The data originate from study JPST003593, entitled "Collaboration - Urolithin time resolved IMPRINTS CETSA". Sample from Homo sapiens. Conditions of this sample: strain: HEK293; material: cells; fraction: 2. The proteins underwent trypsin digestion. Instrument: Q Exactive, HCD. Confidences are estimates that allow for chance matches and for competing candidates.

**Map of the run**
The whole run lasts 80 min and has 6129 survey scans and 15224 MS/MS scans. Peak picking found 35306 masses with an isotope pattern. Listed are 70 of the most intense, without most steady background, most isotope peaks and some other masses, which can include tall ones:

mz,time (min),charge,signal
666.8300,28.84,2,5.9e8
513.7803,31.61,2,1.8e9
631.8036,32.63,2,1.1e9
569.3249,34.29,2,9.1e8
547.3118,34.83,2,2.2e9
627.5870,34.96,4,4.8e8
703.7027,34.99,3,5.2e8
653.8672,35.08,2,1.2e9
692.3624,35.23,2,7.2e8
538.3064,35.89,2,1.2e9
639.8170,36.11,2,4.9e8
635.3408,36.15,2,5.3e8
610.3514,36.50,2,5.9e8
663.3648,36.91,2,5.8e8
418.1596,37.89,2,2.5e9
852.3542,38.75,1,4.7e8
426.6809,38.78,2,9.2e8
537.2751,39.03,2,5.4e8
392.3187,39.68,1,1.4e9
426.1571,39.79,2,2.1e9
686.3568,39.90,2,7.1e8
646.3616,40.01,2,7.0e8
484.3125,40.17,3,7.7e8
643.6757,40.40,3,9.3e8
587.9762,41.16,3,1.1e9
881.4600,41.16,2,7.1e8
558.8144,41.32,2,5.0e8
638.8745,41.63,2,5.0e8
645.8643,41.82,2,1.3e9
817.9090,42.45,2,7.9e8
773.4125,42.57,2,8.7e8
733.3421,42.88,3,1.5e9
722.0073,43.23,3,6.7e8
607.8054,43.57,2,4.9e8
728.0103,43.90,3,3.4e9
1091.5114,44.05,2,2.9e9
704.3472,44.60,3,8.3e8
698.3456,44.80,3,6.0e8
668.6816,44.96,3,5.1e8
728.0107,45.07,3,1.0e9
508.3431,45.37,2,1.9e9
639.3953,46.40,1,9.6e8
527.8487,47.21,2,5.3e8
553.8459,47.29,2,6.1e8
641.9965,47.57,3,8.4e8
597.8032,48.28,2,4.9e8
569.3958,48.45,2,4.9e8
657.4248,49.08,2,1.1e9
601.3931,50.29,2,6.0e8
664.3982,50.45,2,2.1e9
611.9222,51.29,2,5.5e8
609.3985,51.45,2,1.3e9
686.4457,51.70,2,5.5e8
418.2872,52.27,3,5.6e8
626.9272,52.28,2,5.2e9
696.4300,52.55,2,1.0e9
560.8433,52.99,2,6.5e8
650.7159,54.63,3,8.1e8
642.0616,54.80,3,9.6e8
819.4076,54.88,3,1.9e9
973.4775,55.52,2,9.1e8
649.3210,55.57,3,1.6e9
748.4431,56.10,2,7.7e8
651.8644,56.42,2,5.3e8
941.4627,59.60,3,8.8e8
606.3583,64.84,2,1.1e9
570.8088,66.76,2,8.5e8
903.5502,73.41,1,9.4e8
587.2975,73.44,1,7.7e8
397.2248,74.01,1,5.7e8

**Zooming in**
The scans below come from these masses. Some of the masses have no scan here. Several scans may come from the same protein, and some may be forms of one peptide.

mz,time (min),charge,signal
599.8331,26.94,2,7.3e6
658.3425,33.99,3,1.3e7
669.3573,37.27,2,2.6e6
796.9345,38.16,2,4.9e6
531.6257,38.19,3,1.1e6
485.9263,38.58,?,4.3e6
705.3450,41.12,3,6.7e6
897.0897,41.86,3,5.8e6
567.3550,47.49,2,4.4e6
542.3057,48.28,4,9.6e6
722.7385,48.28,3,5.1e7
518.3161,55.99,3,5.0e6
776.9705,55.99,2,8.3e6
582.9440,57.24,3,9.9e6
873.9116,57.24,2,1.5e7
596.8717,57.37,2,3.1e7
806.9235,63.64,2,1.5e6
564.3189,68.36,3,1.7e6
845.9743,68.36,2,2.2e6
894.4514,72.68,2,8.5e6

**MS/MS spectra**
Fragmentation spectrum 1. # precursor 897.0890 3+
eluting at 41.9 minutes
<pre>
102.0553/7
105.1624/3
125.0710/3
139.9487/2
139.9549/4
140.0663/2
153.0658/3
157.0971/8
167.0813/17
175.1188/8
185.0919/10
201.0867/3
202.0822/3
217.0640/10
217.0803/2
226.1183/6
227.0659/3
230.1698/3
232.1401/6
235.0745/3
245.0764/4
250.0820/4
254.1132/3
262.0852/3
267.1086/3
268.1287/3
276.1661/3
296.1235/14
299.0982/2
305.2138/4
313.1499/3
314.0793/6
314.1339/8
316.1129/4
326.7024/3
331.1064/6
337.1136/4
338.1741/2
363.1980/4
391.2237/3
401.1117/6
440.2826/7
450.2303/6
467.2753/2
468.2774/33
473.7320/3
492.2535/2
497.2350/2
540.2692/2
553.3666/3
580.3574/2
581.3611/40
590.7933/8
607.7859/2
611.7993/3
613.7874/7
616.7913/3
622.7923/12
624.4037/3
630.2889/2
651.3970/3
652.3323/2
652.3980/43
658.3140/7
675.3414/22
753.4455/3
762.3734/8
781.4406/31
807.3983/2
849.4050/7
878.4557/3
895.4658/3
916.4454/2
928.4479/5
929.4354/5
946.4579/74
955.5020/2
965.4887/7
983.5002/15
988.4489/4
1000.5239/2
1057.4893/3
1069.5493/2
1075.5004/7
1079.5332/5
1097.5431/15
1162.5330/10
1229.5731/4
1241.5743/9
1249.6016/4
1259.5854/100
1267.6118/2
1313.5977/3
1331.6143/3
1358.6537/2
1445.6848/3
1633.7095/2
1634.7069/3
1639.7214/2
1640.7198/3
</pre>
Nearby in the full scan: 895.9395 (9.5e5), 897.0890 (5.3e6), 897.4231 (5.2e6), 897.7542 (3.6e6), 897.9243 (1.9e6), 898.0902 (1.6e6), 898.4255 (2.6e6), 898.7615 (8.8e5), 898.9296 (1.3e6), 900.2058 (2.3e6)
Putative peptide: [+304.2071]-YLAEDSNM[+15.9949]SVPSEPSSPQSSTR
How sure: confident
Fragment matches: {"102.0553": "E immonium", "157.0971": "int PS-CO", "167.0813": "int PS-H2O", "175.1188": "y1", "185.0919": "int PS", "201.0867": "int AE", "202.0822": "int SN", "217.0640": "int M[+15.9949]S-H2O", "217.0803": "int SE", "226.1183": "int PQ", "227.0659": "int ED-H2O", "235.0745": "int M[+15.9949]S", "245.0764": "int ED", "262.0852": "int NM[+15.9949]", "276.1661": "y2", "296.1235": "int PSE-H2O", "305.2138": "tag ion", "313.1499": "int SPQ", "314.1339": "int PSE", "316.1129": "int AED", "338.1741": "y6^2", "363.1980": "y3", "440.2826": "a1", "450.2303": "y4", "468.2774": "b1", "473.7320": "y9^2", "497.2350": "int PSSPQ", "553.3666": "a2", "581.3611": "b2", "624.4037": "a3", "652.3980": "b3", "658.3140": "y6-NH3", "675.3414": "y6", "753.4455": "a4", "762.3734": "y7", "781.4406": "b4", "849.4050": "y8", "878.4557": "b5-H2O", "928.4479": "y9-H2O", "929.4354": "y9-NH3", "946.4579": "y9", "955.5020": "a6", "965.4887": "b6-H2O", "983.5002": "b6", "1057.4893": "y10-H2O", "1069.5493": "a7", "1075.5004": "y10", "1079.5332": "b7-H2O", "1097.5431": "b7", "1162.5330": "y11", "1241.5743": "y12-H2O", "1259.5854": "y12", "1267.6118": "b9-CH4SO", "1313.5977": "b9-H2O", "1331.6143": "b9", "1358.6537": "y13", "1445.6848": "y14"}

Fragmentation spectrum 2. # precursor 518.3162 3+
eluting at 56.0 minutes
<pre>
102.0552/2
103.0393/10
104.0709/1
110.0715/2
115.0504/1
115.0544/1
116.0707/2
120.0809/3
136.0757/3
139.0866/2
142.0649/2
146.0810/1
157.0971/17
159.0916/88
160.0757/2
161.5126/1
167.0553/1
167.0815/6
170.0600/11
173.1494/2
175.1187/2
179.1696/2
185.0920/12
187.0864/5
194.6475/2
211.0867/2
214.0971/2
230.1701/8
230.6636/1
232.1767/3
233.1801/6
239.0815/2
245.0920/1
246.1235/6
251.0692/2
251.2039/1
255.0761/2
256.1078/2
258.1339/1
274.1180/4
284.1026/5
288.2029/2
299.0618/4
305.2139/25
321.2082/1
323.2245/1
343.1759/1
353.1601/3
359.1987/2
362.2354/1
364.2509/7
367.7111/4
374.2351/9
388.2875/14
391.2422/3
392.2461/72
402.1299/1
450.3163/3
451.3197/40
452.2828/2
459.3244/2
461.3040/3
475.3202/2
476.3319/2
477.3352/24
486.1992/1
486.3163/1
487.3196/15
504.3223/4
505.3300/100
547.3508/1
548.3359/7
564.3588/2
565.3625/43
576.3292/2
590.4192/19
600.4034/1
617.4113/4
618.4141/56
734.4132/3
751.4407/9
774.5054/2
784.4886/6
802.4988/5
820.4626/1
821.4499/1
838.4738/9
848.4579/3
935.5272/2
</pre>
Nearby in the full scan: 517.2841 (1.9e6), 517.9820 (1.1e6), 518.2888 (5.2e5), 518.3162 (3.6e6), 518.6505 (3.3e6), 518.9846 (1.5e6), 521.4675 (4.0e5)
Putative peptide: [+304.2071]-SLIPSWNK[+304.2071]
How sure: confident
Fragment matches: {"157.0971": "int PS-CO", "159.0916": "W immonium", "167.0815": "int PS-H2O", "185.0920": "int PS", "246.1235": "int SW-CO", "256.1078": "int SW-H2O", "274.1180": "int SW", "305.2139": "tag ion", "364.2509": "a1", "367.7111": "y3-NH3^2", "392.2461": "b1", "451.3197": "y1", "477.3352": "a2", "487.3196": "b2-H2O", "505.3300": "b2", "547.3508": "y2-H2O", "548.3359": "y2-NH3", "565.3625": "y2", "590.4192": "a3", "600.4034": "b3-H2O", "618.4141": "b3", "734.4132": "y3-NH3", "751.4407": "y3", "774.5054": "a5", "784.4886": "b5-H2O", "802.4988": "b5", "820.4626": "y4-H2O", "821.4499": "y4-NH3", "838.4738": "y4", "935.5272": "y5"}

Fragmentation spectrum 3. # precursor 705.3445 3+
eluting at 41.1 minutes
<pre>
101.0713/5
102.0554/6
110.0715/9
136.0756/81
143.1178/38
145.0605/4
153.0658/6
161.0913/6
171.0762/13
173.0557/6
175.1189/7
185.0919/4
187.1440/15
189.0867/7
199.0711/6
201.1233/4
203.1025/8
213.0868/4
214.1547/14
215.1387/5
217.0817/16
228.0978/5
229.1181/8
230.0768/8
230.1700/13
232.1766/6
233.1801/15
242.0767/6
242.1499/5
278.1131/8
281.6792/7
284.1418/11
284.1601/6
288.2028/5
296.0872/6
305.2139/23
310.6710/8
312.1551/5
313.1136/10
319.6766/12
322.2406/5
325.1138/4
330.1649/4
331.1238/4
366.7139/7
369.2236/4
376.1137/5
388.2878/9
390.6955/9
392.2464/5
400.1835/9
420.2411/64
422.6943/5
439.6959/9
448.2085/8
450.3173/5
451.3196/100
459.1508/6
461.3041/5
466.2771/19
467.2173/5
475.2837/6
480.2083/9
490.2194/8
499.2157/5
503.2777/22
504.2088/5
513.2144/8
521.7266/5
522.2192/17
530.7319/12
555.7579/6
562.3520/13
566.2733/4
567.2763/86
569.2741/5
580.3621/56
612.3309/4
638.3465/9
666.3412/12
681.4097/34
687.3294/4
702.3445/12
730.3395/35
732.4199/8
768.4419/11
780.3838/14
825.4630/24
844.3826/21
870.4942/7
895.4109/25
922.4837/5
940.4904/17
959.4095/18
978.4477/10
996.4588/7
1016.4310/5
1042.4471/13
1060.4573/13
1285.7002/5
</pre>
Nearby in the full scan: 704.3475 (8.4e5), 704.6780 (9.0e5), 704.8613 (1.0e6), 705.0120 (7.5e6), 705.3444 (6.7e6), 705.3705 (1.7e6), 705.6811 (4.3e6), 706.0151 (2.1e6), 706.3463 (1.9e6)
Putative peptide: unassigned

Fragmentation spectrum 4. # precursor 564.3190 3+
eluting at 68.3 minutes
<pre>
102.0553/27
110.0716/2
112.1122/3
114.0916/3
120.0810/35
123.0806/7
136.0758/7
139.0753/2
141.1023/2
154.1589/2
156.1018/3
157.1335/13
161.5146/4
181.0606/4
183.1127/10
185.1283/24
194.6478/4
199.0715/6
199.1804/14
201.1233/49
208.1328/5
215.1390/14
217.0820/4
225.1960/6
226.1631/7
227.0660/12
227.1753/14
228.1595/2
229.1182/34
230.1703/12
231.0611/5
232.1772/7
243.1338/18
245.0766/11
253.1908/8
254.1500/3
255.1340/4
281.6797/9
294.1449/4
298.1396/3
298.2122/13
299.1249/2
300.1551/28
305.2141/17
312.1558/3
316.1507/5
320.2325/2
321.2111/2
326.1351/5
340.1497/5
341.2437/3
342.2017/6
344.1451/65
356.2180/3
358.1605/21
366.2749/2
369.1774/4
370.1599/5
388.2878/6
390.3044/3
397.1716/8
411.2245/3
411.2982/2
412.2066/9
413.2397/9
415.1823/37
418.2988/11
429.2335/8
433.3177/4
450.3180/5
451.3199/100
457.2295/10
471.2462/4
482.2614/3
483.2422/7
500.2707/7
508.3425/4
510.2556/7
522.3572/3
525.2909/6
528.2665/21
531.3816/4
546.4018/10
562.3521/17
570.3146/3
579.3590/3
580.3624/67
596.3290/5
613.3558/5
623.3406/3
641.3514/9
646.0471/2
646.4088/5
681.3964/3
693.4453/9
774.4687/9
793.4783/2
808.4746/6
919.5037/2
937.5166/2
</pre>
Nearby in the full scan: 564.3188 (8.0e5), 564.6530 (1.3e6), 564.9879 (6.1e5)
Putative peptide: LDDLALLEDLEK[+304.2071]
How sure: confident
Fragment matches: {"102.0553": "E immonium", "157.1335": "int LA-CO", "185.1283": "int LA", "199.1804": "int LL-CO", "201.1233": "a2", "215.1390": "int LE-CO", "217.0820": "int ED-CO", "226.1631": "y1^2", "227.0660": "int ED-H2O", "227.1753": "int LL", "229.1182": "b2", "231.0611": "int DD", "243.1338": "int LE", "245.0766": "int ED", "281.6797": "y2-H2O^2", "298.2122": "int LAL", "300.1551": "int DLA", "305.2141": "tag ion", "316.1507": "a3", "326.1351": "b3-H2O", "340.1497": "int LED-H2O", "344.1451": "b3", "356.2180": "int LLE", "358.1605": "int LED", "411.2982": "int LALL", "413.2397": "int DLAL", "415.1823": "int DDLA", "429.2335": "a4", "451.3199": "y1", "457.2295": "b4", "471.2462": "int LLED", "500.2707": "a5", "510.2556": "b5-H2O", "528.2665": "b5", "562.3521": "y2-H2O", "580.3624": "y2", "613.3558": "a6", "623.3406": "b6-H2O", "641.3514": "b6", "693.4453": "y3", "808.4746": "y4", "919.5037": "y5-H2O", "937.5166": "y5"}

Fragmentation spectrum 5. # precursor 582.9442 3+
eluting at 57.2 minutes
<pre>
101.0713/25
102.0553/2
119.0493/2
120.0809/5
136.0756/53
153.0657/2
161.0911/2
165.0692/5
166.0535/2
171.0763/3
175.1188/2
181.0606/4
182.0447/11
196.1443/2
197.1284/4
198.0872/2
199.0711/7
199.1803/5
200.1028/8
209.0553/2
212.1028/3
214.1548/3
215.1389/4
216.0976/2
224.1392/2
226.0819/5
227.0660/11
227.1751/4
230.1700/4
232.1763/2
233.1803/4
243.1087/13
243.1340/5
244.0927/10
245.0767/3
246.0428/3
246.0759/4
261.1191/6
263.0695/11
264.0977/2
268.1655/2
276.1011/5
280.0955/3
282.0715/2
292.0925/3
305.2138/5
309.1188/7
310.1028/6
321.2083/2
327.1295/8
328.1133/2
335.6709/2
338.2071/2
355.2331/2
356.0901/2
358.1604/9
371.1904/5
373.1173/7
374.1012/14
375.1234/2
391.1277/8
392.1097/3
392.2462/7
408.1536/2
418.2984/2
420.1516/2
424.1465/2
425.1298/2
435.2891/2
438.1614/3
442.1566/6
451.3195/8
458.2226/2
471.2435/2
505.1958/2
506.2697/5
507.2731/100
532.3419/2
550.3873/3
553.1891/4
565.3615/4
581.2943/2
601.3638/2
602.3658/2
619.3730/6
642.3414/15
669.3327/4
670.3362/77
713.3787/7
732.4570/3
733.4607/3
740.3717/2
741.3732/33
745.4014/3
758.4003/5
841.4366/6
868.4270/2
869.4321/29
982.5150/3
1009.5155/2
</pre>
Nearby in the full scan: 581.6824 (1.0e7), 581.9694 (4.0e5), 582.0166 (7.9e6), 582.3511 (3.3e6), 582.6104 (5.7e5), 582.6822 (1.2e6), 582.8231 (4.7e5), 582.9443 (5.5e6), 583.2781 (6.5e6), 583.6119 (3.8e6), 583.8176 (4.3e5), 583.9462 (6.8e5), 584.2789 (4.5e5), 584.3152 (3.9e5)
Putative peptide: [+304.2071]-SDYAQLLEDM[+15.9949]QN
How sure: confident
Fragment matches: {"101.0713": "Q immonium", "102.0553": "E immonium", "136.0756": "Y immonium", "199.1803": "int LL-CO", "200.1028": "int AQ", "215.1389": "int LE-CO", "227.0660": "int ED-H2O", "227.1751": "int LL", "243.1087": "y2-H2O", "243.1340": "int LE", "244.0927": "y2-NH3", "245.0767": "int ED", "261.1191": "y2", "263.0695": "int DM[+15.9949]", "276.1011": "int M[+15.9949]Q", "305.2138": "tag ion", "355.2331": "int QLL", "358.1604": "int LED", "374.1012": "int EDM[+15.9949]-H2O", "391.1277": "y3-NH3", "392.1097": "int EDM[+15.9949]", "392.2462": "b1", "408.1536": "y3", "471.2435": "int LLED", "505.1958": "int LEDM[+15.9949]", "507.2731": "b2", "642.3414": "a3", "670.3362": "b3", "713.3787": "a4", "741.3732": "b4", "841.4366": "a5", "869.4321": "b5", "982.5150": "b6"}

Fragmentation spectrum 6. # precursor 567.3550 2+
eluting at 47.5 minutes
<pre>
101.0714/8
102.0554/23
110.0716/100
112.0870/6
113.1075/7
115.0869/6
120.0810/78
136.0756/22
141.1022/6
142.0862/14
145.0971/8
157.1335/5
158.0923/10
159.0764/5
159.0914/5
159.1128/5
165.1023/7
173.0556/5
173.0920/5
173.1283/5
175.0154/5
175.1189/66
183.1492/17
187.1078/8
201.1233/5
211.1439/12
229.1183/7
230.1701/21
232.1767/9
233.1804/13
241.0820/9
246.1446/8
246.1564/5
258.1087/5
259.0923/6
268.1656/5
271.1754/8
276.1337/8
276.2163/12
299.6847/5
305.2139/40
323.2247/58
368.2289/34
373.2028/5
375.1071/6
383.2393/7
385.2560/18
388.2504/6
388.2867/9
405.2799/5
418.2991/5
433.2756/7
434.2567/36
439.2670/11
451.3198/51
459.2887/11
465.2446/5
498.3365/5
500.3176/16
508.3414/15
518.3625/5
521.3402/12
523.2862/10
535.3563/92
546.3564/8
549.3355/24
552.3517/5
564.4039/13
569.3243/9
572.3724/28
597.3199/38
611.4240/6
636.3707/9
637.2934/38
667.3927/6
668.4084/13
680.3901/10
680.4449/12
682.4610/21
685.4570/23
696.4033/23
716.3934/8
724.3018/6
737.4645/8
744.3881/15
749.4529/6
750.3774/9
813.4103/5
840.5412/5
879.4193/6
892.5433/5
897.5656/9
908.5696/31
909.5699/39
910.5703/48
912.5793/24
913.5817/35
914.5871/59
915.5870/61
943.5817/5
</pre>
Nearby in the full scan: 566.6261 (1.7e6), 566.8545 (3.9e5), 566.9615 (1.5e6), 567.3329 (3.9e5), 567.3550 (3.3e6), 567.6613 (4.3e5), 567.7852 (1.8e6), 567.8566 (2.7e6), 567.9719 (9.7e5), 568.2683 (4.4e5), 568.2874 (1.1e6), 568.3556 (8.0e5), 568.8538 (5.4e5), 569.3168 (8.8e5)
Putative peptide: [+304.2071]-M[+15.9949]ALLPIR
How sure: leaning
Fragment matches: {"112.0870": "R-NH3 immonium", "158.0923": "y1-NH3", "175.1189": "y1", "271.1754": "y2-NH3", "305.2139": "tag ion", "368.2289": "y3-NH3", "385.2560": "y3", "459.2887": "b2-CH4SO", "498.3365": "y4", "523.2862": "b2", "535.3563": "parent-CH4SO^2", "572.3724": "b3-CH4SO", "611.4240": "y5", "636.3707": "b3", "682.4610": "y6", "685.4570": "b4-CH4SO", "749.4529": "b4"}

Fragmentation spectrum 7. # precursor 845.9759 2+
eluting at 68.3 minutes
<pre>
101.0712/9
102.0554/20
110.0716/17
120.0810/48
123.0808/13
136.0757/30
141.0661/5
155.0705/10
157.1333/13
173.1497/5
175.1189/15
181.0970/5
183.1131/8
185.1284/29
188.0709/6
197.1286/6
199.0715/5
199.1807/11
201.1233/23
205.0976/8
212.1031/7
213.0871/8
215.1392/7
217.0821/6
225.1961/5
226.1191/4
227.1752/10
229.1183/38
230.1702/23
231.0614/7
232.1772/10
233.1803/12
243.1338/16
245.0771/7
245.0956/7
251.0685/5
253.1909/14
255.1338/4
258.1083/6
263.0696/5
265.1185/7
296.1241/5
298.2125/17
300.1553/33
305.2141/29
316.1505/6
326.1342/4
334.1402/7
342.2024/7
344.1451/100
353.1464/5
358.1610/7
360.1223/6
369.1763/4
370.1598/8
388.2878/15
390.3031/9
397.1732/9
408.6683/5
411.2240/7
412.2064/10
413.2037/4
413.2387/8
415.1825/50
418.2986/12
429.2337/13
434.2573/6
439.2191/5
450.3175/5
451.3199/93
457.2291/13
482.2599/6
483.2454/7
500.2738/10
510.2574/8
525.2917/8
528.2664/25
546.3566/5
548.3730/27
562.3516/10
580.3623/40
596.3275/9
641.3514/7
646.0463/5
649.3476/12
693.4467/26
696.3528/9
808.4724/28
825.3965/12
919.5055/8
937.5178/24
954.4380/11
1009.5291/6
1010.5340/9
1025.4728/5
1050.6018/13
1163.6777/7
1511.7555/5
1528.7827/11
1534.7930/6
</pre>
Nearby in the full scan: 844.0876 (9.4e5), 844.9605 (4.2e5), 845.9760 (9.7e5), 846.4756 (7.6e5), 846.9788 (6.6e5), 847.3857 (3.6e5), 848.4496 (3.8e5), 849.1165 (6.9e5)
Same neutral mass as scan 4, in a different charge state and at about the same time. The peaks in common include that scan's b4, b5, b6, y1, y2, y3, y4 and y5.
Putative peptide: LDDLALLEDLEK[+304.2071]
How sure: confident
Fragment matches: {"102.0554": "E immonium", "201.1233": "a2", "229.1183": "b2", "298.2125": "int LAL", "300.1553": "int DLA", "305.2141": "tag ion", "316.1505": "a3", "326.1342": "b3-H2O", "344.1451": "b3", "358.1610": "int LED", "413.2387": "int DLAL", "415.1825": "int DDLA", "429.2337": "a4", "439.2191": "b4-H2O", "451.3199": "y1", "457.2291": "b4", "500.2738": "a5", "510.2574": "b5-H2O", "528.2664": "b5", "562.3516": "y2-H2O", "580.3623": "y2", "641.3514": "b6", "693.4467": "y3", "808.4724": "y4", "919.5055": "y5-H2O", "937.5178": "y5", "1050.6018": "y6", "1163.6777": "y7"}

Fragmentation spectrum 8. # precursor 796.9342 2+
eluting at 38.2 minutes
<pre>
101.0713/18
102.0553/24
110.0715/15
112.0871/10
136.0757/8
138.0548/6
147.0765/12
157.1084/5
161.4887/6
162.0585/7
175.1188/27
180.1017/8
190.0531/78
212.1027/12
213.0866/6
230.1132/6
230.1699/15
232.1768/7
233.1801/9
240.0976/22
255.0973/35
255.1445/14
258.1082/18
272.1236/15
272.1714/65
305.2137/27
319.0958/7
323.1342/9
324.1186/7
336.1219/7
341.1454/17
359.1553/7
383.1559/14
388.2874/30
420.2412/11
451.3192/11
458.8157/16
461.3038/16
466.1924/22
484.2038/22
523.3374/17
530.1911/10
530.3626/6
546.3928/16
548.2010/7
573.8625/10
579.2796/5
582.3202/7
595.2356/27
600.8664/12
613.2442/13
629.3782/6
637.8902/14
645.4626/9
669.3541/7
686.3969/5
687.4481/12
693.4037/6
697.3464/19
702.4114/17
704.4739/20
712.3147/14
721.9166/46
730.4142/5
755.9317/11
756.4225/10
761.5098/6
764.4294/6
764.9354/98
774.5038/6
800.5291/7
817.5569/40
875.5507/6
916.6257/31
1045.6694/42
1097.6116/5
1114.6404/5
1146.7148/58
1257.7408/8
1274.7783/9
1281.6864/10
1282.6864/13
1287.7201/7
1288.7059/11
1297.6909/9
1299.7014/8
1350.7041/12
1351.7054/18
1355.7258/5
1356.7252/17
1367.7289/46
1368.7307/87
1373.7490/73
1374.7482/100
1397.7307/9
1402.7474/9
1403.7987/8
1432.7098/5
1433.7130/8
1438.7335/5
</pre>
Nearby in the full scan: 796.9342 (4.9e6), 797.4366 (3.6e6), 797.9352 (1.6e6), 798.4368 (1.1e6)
Putative peptide: [+42.0106]-M[+15.9949]EQTEVLK[+304.2071]PR
How sure: confident
Fragment matches: {"101.0713": "Q immonium", "102.0553": "E immonium", "112.0871": "R-NH3 immonium", "157.1084": "y1-H2O", "162.0585": "a1", "175.1188": "y1", "190.0531": "b1", "255.0973": "b2-CH4SO", "255.1445": "y2-NH3", "272.1714": "y2", "305.2137": "tag ion", "319.0958": "b2", "341.1454": "int EQT-H2O", "359.1553": "int EQT", "383.1559": "b3-CH4SO", "458.8157": "y5^2", "484.2038": "b4-CH4SO", "523.3374": "y6^2", "530.1911": "b4-H2O", "548.2010": "b4", "573.8625": "y7^2", "613.2442": "b5-CH4SO", "629.3782": "y8-NH3^2", "637.8902": "y8^2", "645.4626": "int VLK[+304.2071]", "687.4481": "y3-NH3", "693.4037": "y9-H2O^2", "702.4114": "y9^2", "704.4739": "y3", "712.3147": "b6-CH4SO", "764.9354": "parent-CH4SO^2", "774.5038": "int EVLK[+304.2071]", "800.5291": "y4-NH3", "817.5569": "y4", "916.6257": "y5", "1045.6694": "y6", "1146.7148": "y7", "1257.7408": "y8-NH3", "1274.7783": "y8"}

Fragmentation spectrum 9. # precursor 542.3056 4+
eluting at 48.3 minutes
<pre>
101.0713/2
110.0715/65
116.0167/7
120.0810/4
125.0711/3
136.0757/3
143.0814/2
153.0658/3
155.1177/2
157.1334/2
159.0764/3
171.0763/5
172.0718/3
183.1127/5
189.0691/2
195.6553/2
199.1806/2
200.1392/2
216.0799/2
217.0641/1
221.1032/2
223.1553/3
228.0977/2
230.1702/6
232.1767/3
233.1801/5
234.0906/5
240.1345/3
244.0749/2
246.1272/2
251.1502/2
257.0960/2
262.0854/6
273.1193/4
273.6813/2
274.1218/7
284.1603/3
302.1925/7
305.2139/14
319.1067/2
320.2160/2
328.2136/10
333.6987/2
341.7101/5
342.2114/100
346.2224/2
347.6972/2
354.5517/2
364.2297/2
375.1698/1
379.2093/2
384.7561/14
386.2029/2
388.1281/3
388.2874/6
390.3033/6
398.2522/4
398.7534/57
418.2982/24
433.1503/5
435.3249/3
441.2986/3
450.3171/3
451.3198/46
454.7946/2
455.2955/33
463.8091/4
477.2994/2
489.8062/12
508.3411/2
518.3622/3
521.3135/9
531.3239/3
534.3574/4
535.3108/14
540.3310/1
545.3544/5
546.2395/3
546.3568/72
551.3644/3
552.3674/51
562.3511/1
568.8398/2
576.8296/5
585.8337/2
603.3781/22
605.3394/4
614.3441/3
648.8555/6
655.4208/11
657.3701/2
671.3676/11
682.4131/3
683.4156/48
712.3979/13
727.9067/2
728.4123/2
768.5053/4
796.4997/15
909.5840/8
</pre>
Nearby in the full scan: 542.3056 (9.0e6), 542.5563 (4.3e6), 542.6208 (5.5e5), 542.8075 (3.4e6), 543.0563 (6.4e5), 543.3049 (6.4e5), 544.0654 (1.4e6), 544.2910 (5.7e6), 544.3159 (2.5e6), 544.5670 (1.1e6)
Putative peptide: [+304.2071]-IQHILC[+57.0215]TGNLC[+57.0215]TK[+304.2071]
How sure: confident
Fragment matches: {"101.0713": "Q immonium", "110.0715": "H immonium", "159.0764": "int TG", "172.0718": "int GN", "223.1553": "int HI-CO", "234.0906": "int C[+57.0215]T-CO", "244.0749": "int C[+57.0215]T-H2O", "246.1272": "int LC[+57.0215]-CO", "251.1502": "int HI", "262.0854": "int C[+57.0215]T", "273.1193": "int TGN", "274.1218": "int LC[+57.0215]", "305.2139": "tag ion", "319.1067": "int C[+57.0215]TG", "333.6987": "b3-NH3^2", "342.2114": "b3^2", "347.6972": "y3-H2O^2", "375.1698": "int LC[+57.0215]T", "379.2093": "int QHI", "386.2029": "int TGNL", "390.3033": "a1", "398.7534": "b4^2", "418.2982": "b1", "433.1503": "int C[+57.0215]TGN", "451.3198": "y1", "455.2955": "b5^2", "518.3622": "a2", "534.3574": "y2-H2O", "535.3108": "b6^2", "546.3568": "b2", "552.3674": "y2", "576.8296": "b7-H2O^2", "585.8337": "b7^2", "605.3394": "b8-H2O^2", "614.3441": "b8^2", "655.4208": "a3", "671.3676": "b9^2", "683.4156": "b3", "712.3979": "y3", "727.9067": "b10^2", "728.4123": "b10^2 iso1", "768.5053": "a4", "796.4997": "b4", "909.5840": "b5"}

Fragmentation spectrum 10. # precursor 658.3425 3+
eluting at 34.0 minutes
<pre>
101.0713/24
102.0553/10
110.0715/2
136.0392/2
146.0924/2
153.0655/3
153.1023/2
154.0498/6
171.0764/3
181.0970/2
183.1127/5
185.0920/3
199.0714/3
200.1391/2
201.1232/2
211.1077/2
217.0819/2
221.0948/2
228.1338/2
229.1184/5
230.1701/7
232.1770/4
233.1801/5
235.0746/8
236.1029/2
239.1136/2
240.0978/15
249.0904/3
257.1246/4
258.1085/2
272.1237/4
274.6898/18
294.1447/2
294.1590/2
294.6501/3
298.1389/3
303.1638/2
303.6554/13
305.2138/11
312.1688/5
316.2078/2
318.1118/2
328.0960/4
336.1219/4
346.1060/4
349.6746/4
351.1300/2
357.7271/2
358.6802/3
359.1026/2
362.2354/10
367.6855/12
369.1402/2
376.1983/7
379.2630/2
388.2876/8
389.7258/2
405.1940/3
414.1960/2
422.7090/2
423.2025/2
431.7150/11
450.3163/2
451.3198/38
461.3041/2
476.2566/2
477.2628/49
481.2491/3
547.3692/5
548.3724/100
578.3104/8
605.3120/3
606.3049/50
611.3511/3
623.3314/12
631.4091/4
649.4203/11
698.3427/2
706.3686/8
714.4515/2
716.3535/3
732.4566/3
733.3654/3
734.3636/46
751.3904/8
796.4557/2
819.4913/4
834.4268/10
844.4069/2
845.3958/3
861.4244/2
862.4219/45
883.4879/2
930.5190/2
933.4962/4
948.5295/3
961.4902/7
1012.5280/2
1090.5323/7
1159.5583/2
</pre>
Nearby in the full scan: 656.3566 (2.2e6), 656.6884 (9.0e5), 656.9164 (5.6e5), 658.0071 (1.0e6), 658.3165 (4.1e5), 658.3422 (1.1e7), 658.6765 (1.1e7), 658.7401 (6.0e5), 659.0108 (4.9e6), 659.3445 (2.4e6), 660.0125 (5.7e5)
Putative peptide: [+304.2071]-GDEQQVESM[+15.9949]TPK[+304.2071]
How sure: confident
Fragment matches: {"101.0713": "Q immonium", "102.0553": "E immonium", "199.0714": "int ES-H2O", "200.1391": "int QV-CO", "201.1232": "int VE-CO", "211.1077": "int VE-H2O", "217.0819": "int ES", "221.0948": "int M[+15.9949]T-CO", "228.1338": "int QV", "229.1184": "int VE", "235.0746": "int SM[+15.9949]", "240.0978": "int EQ-H2O", "249.0904": "int M[+15.9949]T", "257.1246": "int QQ", "258.1085": "int EQ", "274.6898": "y2^2", "305.2138": "tag ion", "316.2078": "y3-H2O^2", "318.1118": "int SM[+15.9949]T-H2O", "336.1219": "int SM[+15.9949]T", "362.2354": "b1", "389.7258": "y4-H2O^2", "451.3198": "y1", "477.2628": "b2", "548.3724": "y2", "578.3104": "a3", "606.3049": "b3", "631.4091": "y3-H2O", "649.4203": "y3", "706.3686": "a4", "716.3535": "b4-H2O", "732.4566": "y4-CH4SO", "734.3636": "b4", "796.4557": "y4", "819.4913": "y5-CH4SO", "834.4268": "a5", "844.4069": "b5-H2O", "845.3958": "b5-NH3", "862.4219": "b5", "883.4879": "y5", "933.4962": "a6", "948.5295": "y6-CH4SO", "961.4902": "b6", "1012.5280": "y6", "1090.5323": "b7", "1159.5583": "b8-H2O"}

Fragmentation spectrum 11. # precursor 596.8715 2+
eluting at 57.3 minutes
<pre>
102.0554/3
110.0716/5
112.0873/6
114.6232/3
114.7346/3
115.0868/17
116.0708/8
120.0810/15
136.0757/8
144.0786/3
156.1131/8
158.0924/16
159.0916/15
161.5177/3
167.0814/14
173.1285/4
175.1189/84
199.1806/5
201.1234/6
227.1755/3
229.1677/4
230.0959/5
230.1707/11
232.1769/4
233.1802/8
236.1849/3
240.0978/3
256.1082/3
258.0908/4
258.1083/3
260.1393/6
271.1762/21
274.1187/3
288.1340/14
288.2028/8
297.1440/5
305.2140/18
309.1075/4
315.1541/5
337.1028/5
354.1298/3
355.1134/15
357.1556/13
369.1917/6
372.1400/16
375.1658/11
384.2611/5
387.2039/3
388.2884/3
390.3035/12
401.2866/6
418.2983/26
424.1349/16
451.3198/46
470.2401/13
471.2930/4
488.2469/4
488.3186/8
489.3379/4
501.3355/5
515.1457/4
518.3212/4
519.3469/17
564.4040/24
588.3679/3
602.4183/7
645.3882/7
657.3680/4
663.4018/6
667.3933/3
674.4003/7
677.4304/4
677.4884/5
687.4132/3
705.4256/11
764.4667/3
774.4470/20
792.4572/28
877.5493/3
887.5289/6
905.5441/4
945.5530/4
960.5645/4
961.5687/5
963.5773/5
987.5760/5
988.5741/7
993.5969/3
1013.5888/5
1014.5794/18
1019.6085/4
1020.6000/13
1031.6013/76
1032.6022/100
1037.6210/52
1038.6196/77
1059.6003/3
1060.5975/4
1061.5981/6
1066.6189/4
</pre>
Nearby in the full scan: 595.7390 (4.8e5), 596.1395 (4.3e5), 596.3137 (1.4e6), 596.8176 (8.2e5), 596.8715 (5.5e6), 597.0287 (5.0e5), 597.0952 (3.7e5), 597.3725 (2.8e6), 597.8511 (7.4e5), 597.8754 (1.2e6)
Putative peptide: [+304.2071]-ITWSIIR
How sure: confident
Fragment matches: {"112.0873": "R-NH3 immonium", "158.0924": "y1-NH3", "159.0916": "W immonium", "175.1189": "y1", "271.1762": "y2-NH3", "288.2028": "y2", "305.2140": "tag ion", "357.1556": "int TWS-H2O", "369.1917": "int WSI-H2O", "375.1658": "int TWS", "384.2611": "y3-NH3", "387.2039": "int WSI", "390.3035": "a1", "401.2866": "y3", "418.2983": "b1", "471.2930": "y4-NH3", "488.2469": "int TWSI", "488.3186": "y4", "501.3355": "b2-H2O", "519.3469": "b2", "657.3680": "y5-NH3", "674.4003": "y5", "677.4304": "a3", "687.4132": "b3-H2O", "705.4256": "b3", "764.4667": "a4", "774.4470": "b4-H2O", "792.4572": "b4", "877.5493": "a5", "887.5289": "b5-H2O", "905.5441": "b5"}

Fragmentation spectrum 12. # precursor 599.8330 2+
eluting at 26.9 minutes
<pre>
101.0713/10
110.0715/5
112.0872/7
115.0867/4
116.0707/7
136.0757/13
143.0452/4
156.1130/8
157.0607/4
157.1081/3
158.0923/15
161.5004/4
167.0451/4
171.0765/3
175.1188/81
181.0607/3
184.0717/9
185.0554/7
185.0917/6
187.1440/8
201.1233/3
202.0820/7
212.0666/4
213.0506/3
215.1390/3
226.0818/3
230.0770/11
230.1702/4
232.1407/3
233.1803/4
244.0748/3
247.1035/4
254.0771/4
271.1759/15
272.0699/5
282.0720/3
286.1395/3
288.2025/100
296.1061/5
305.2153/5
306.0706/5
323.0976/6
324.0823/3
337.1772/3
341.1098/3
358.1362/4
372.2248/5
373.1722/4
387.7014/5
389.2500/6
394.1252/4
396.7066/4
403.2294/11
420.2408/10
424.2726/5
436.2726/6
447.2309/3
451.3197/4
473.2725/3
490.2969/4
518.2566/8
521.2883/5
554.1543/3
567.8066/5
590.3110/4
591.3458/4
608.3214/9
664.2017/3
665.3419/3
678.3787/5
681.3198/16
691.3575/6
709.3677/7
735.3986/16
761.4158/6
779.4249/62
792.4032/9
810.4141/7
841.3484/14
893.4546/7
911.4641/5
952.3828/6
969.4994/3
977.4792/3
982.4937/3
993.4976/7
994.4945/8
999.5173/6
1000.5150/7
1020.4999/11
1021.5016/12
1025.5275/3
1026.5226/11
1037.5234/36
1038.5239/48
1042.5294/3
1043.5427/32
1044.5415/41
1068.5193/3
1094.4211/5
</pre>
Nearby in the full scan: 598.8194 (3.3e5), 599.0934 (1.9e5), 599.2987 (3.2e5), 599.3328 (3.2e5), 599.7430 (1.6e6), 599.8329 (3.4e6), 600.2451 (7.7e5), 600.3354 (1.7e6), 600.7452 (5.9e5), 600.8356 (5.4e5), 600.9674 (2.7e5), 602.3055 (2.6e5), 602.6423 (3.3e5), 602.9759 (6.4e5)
Putative peptide: [+304.2071]-DTSTTTIR
How sure: confident
Fragment matches: {"112.0872": "R-NH3 immonium", "157.1081": "y1-H2O", "158.0923": "y1-NH3", "175.1188": "y1", "271.1759": "y2-NH3", "288.2025": "y2", "305.2153": "tag ion", "372.2248": "y3-NH3", "389.2500": "y3", "420.2408": "b1", "473.2725": "y4-NH3", "490.2969": "y4", "521.2883": "b2", "590.3110": "b3-H2O", "591.3458": "y5", "608.3214": "b3", "678.3787": "y6", "691.3575": "b4-H2O", "709.3677": "b4", "761.4158": "y7-H2O", "779.4249": "y7", "792.4032": "b5-H2O", "810.4141": "b5", "893.4546": "b6-H2O", "911.4641": "b6"}

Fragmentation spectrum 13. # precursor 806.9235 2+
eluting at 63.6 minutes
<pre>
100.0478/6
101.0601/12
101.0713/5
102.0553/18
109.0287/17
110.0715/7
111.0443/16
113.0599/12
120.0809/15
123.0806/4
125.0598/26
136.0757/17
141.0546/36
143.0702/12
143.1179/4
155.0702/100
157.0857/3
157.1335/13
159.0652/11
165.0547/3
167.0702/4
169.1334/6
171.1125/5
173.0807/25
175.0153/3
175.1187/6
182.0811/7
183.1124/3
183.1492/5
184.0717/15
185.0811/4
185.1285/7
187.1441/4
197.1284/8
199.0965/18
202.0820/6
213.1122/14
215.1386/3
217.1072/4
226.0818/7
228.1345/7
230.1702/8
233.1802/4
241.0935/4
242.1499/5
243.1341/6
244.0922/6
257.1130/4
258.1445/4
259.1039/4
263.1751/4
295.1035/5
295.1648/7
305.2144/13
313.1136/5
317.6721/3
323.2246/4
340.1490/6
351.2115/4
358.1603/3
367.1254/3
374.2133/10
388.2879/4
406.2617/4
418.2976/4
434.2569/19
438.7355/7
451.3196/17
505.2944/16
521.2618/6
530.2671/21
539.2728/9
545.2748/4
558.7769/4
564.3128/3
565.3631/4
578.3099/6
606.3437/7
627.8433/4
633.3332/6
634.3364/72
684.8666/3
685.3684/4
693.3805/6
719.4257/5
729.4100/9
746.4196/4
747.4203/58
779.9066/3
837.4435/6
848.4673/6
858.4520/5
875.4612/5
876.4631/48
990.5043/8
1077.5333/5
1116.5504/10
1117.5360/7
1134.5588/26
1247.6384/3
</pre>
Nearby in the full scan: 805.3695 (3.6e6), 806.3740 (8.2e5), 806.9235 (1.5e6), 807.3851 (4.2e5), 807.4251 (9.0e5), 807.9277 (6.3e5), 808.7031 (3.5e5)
Putative peptide: [+304.2071]-EAELENSGLALY
How sure: confident
Fragment matches: {"102.0553": "E immonium", "136.0757": "Y immonium", "182.0811": "y1", "241.0935": "int NSG-H2O", "242.1499": "int GLA", "258.1445": "int SGL", "259.1039": "int NSG", "295.1648": "y2", "305.2144": "tag ion", "406.2617": "a1", "434.2569": "b1", "505.2944": "b2", "606.3437": "a3", "634.3364": "b3", "719.4257": "a4", "729.4100": "b4-H2O", "747.4203": "b4", "848.4673": "a5", "858.4520": "b5-H2O", "876.4631": "b5", "990.5043": "b6", "1077.5333": "b7", "1116.5504": "b8-H2O", "1117.5360": "b8-NH3", "1134.5588": "b8", "1247.6384": "b9"}

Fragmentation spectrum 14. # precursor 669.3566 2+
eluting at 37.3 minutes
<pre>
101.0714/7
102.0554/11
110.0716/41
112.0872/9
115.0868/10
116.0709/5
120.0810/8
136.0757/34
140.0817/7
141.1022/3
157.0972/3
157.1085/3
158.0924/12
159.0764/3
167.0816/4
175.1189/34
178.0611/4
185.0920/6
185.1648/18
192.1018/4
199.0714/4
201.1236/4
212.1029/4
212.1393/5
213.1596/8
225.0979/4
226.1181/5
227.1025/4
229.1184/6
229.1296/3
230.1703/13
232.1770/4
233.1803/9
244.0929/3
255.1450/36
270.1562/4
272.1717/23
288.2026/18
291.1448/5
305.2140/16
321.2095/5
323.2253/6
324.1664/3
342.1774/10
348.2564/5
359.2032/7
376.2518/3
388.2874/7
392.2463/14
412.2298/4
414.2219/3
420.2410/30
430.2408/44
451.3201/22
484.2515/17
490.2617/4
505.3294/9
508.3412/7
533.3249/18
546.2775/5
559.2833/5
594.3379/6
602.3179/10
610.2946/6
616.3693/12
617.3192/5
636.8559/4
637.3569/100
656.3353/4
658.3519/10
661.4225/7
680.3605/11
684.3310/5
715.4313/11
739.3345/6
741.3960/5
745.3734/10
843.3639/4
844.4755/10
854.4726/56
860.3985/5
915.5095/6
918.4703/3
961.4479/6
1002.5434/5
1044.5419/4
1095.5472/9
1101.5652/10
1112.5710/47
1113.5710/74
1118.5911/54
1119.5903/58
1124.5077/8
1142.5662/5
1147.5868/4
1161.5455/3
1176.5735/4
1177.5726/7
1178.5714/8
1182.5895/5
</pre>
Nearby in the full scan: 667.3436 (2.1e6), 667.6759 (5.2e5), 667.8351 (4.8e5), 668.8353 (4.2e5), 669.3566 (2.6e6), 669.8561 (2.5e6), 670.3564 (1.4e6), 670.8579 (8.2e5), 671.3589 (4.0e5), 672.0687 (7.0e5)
Putative peptide: [+304.2071]-DLM[+15.9949]VEASPR
How sure: confident
Fragment matches: {"102.0554": "E immonium", "112.0872": "R-NH3 immonium", "157.1085": "y1-H2O", "158.0924": "y1-NH3", "175.1189": "y1", "255.1450": "y2-NH3", "272.1717": "y2", "305.2140": "tag ion", "342.1774": "y3-NH3", "359.2032": "y3", "392.2463": "a1", "412.2298": "y4-H2O", "420.2410": "b1", "430.2408": "y4", "505.3294": "a2", "533.3249": "b2", "559.2833": "y5", "637.3569": "parent-CH4SO^2", "658.3519": "y6", "680.3605": "b3", "715.4313": "b4-CH4SO", "844.4755": "b5-CH4SO", "854.4726": "y8-CH4SO", "915.5095": "b6-CH4SO", "918.4703": "y8", "1002.5434": "b7-CH4SO"}

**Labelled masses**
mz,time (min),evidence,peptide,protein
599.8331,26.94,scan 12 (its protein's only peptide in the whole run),[+304.2071]-DTSTTTIR,C5orf22 (rests on one peptide)
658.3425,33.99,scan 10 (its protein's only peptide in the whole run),[+304.2071]-GDEQQVESM[+15.9949]TPK[+304.2071],EFL1 (rests on one peptide)
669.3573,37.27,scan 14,[+304.2071]-DLM[+15.9949]VEASPR,PPP2R2A (or a close relative)
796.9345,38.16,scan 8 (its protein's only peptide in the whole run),[+42.0106]-M[+15.9949]EQTEVLK[+304.2071]PR,CDO1 (rests on one peptide)
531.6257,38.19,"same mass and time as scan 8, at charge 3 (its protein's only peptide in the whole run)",[+42.0106]-M[+15.9949]EQTEVLK[+304.2071]PR,CDO1 (rests on one peptide)
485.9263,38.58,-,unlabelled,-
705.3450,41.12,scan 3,unlabelled,-
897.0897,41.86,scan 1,[+304.2071]-YLAEDSNM[+15.9949]SVPSEPSSPQSSTR,PRP4K
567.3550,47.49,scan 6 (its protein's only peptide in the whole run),[+304.2071]-M[+15.9949]ALLPIR (uncertain),"ARPC3, if the peptide is right (rests on one peptide)"
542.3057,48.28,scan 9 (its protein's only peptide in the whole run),[+304.2071]-IQHILC[+57.0215]TGNLC[+57.0215]TK[+304.2071],VPS29 (rests on one peptide)
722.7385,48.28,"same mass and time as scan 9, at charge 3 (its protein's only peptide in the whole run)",[+304.2071]-IQHILC[+57.0215]TGNLC[+57.0215]TK[+304.2071],VPS29 (rests on one peptide)
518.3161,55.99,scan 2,[+304.2071]-SLIPSWNK[+304.2071],OGFOD1
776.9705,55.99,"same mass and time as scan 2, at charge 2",[+304.2071]-SLIPSWNK[+304.2071],OGFOD1
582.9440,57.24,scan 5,[+304.2071]-SDYAQLLEDM[+15.9949]QN,ATP6V1A
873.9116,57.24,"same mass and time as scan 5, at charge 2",[+304.2071]-SDYAQLLEDM[+15.9949]QN,ATP6V1A
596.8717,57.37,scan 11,[+304.2071]-ITWSIIR,ATP6V1A
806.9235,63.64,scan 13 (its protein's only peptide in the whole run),[+304.2071]-EAELENSGLALY,ZCCHC8 (rests on one peptide)
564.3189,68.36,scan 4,LDDLALLEDLEK[+304.2071],PRP4K
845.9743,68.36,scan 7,LDDLALLEDLEK[+304.2071],PRP4K
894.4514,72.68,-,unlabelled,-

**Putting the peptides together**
- Scans 1, 4 and 7: 2 peptides of Serine/threonine-protein kinase PRP4 homolog (PRP4K, Q13523). These scans cover residues 100-111 and 554-575 of its 1007 residues.
- Scans 5 and 11: 2 peptides of V-type proton ATPase catalytic subunit A (ATP6V1A, P38606). These scans cover residues 565-571 and 599-610 of its 617 residues.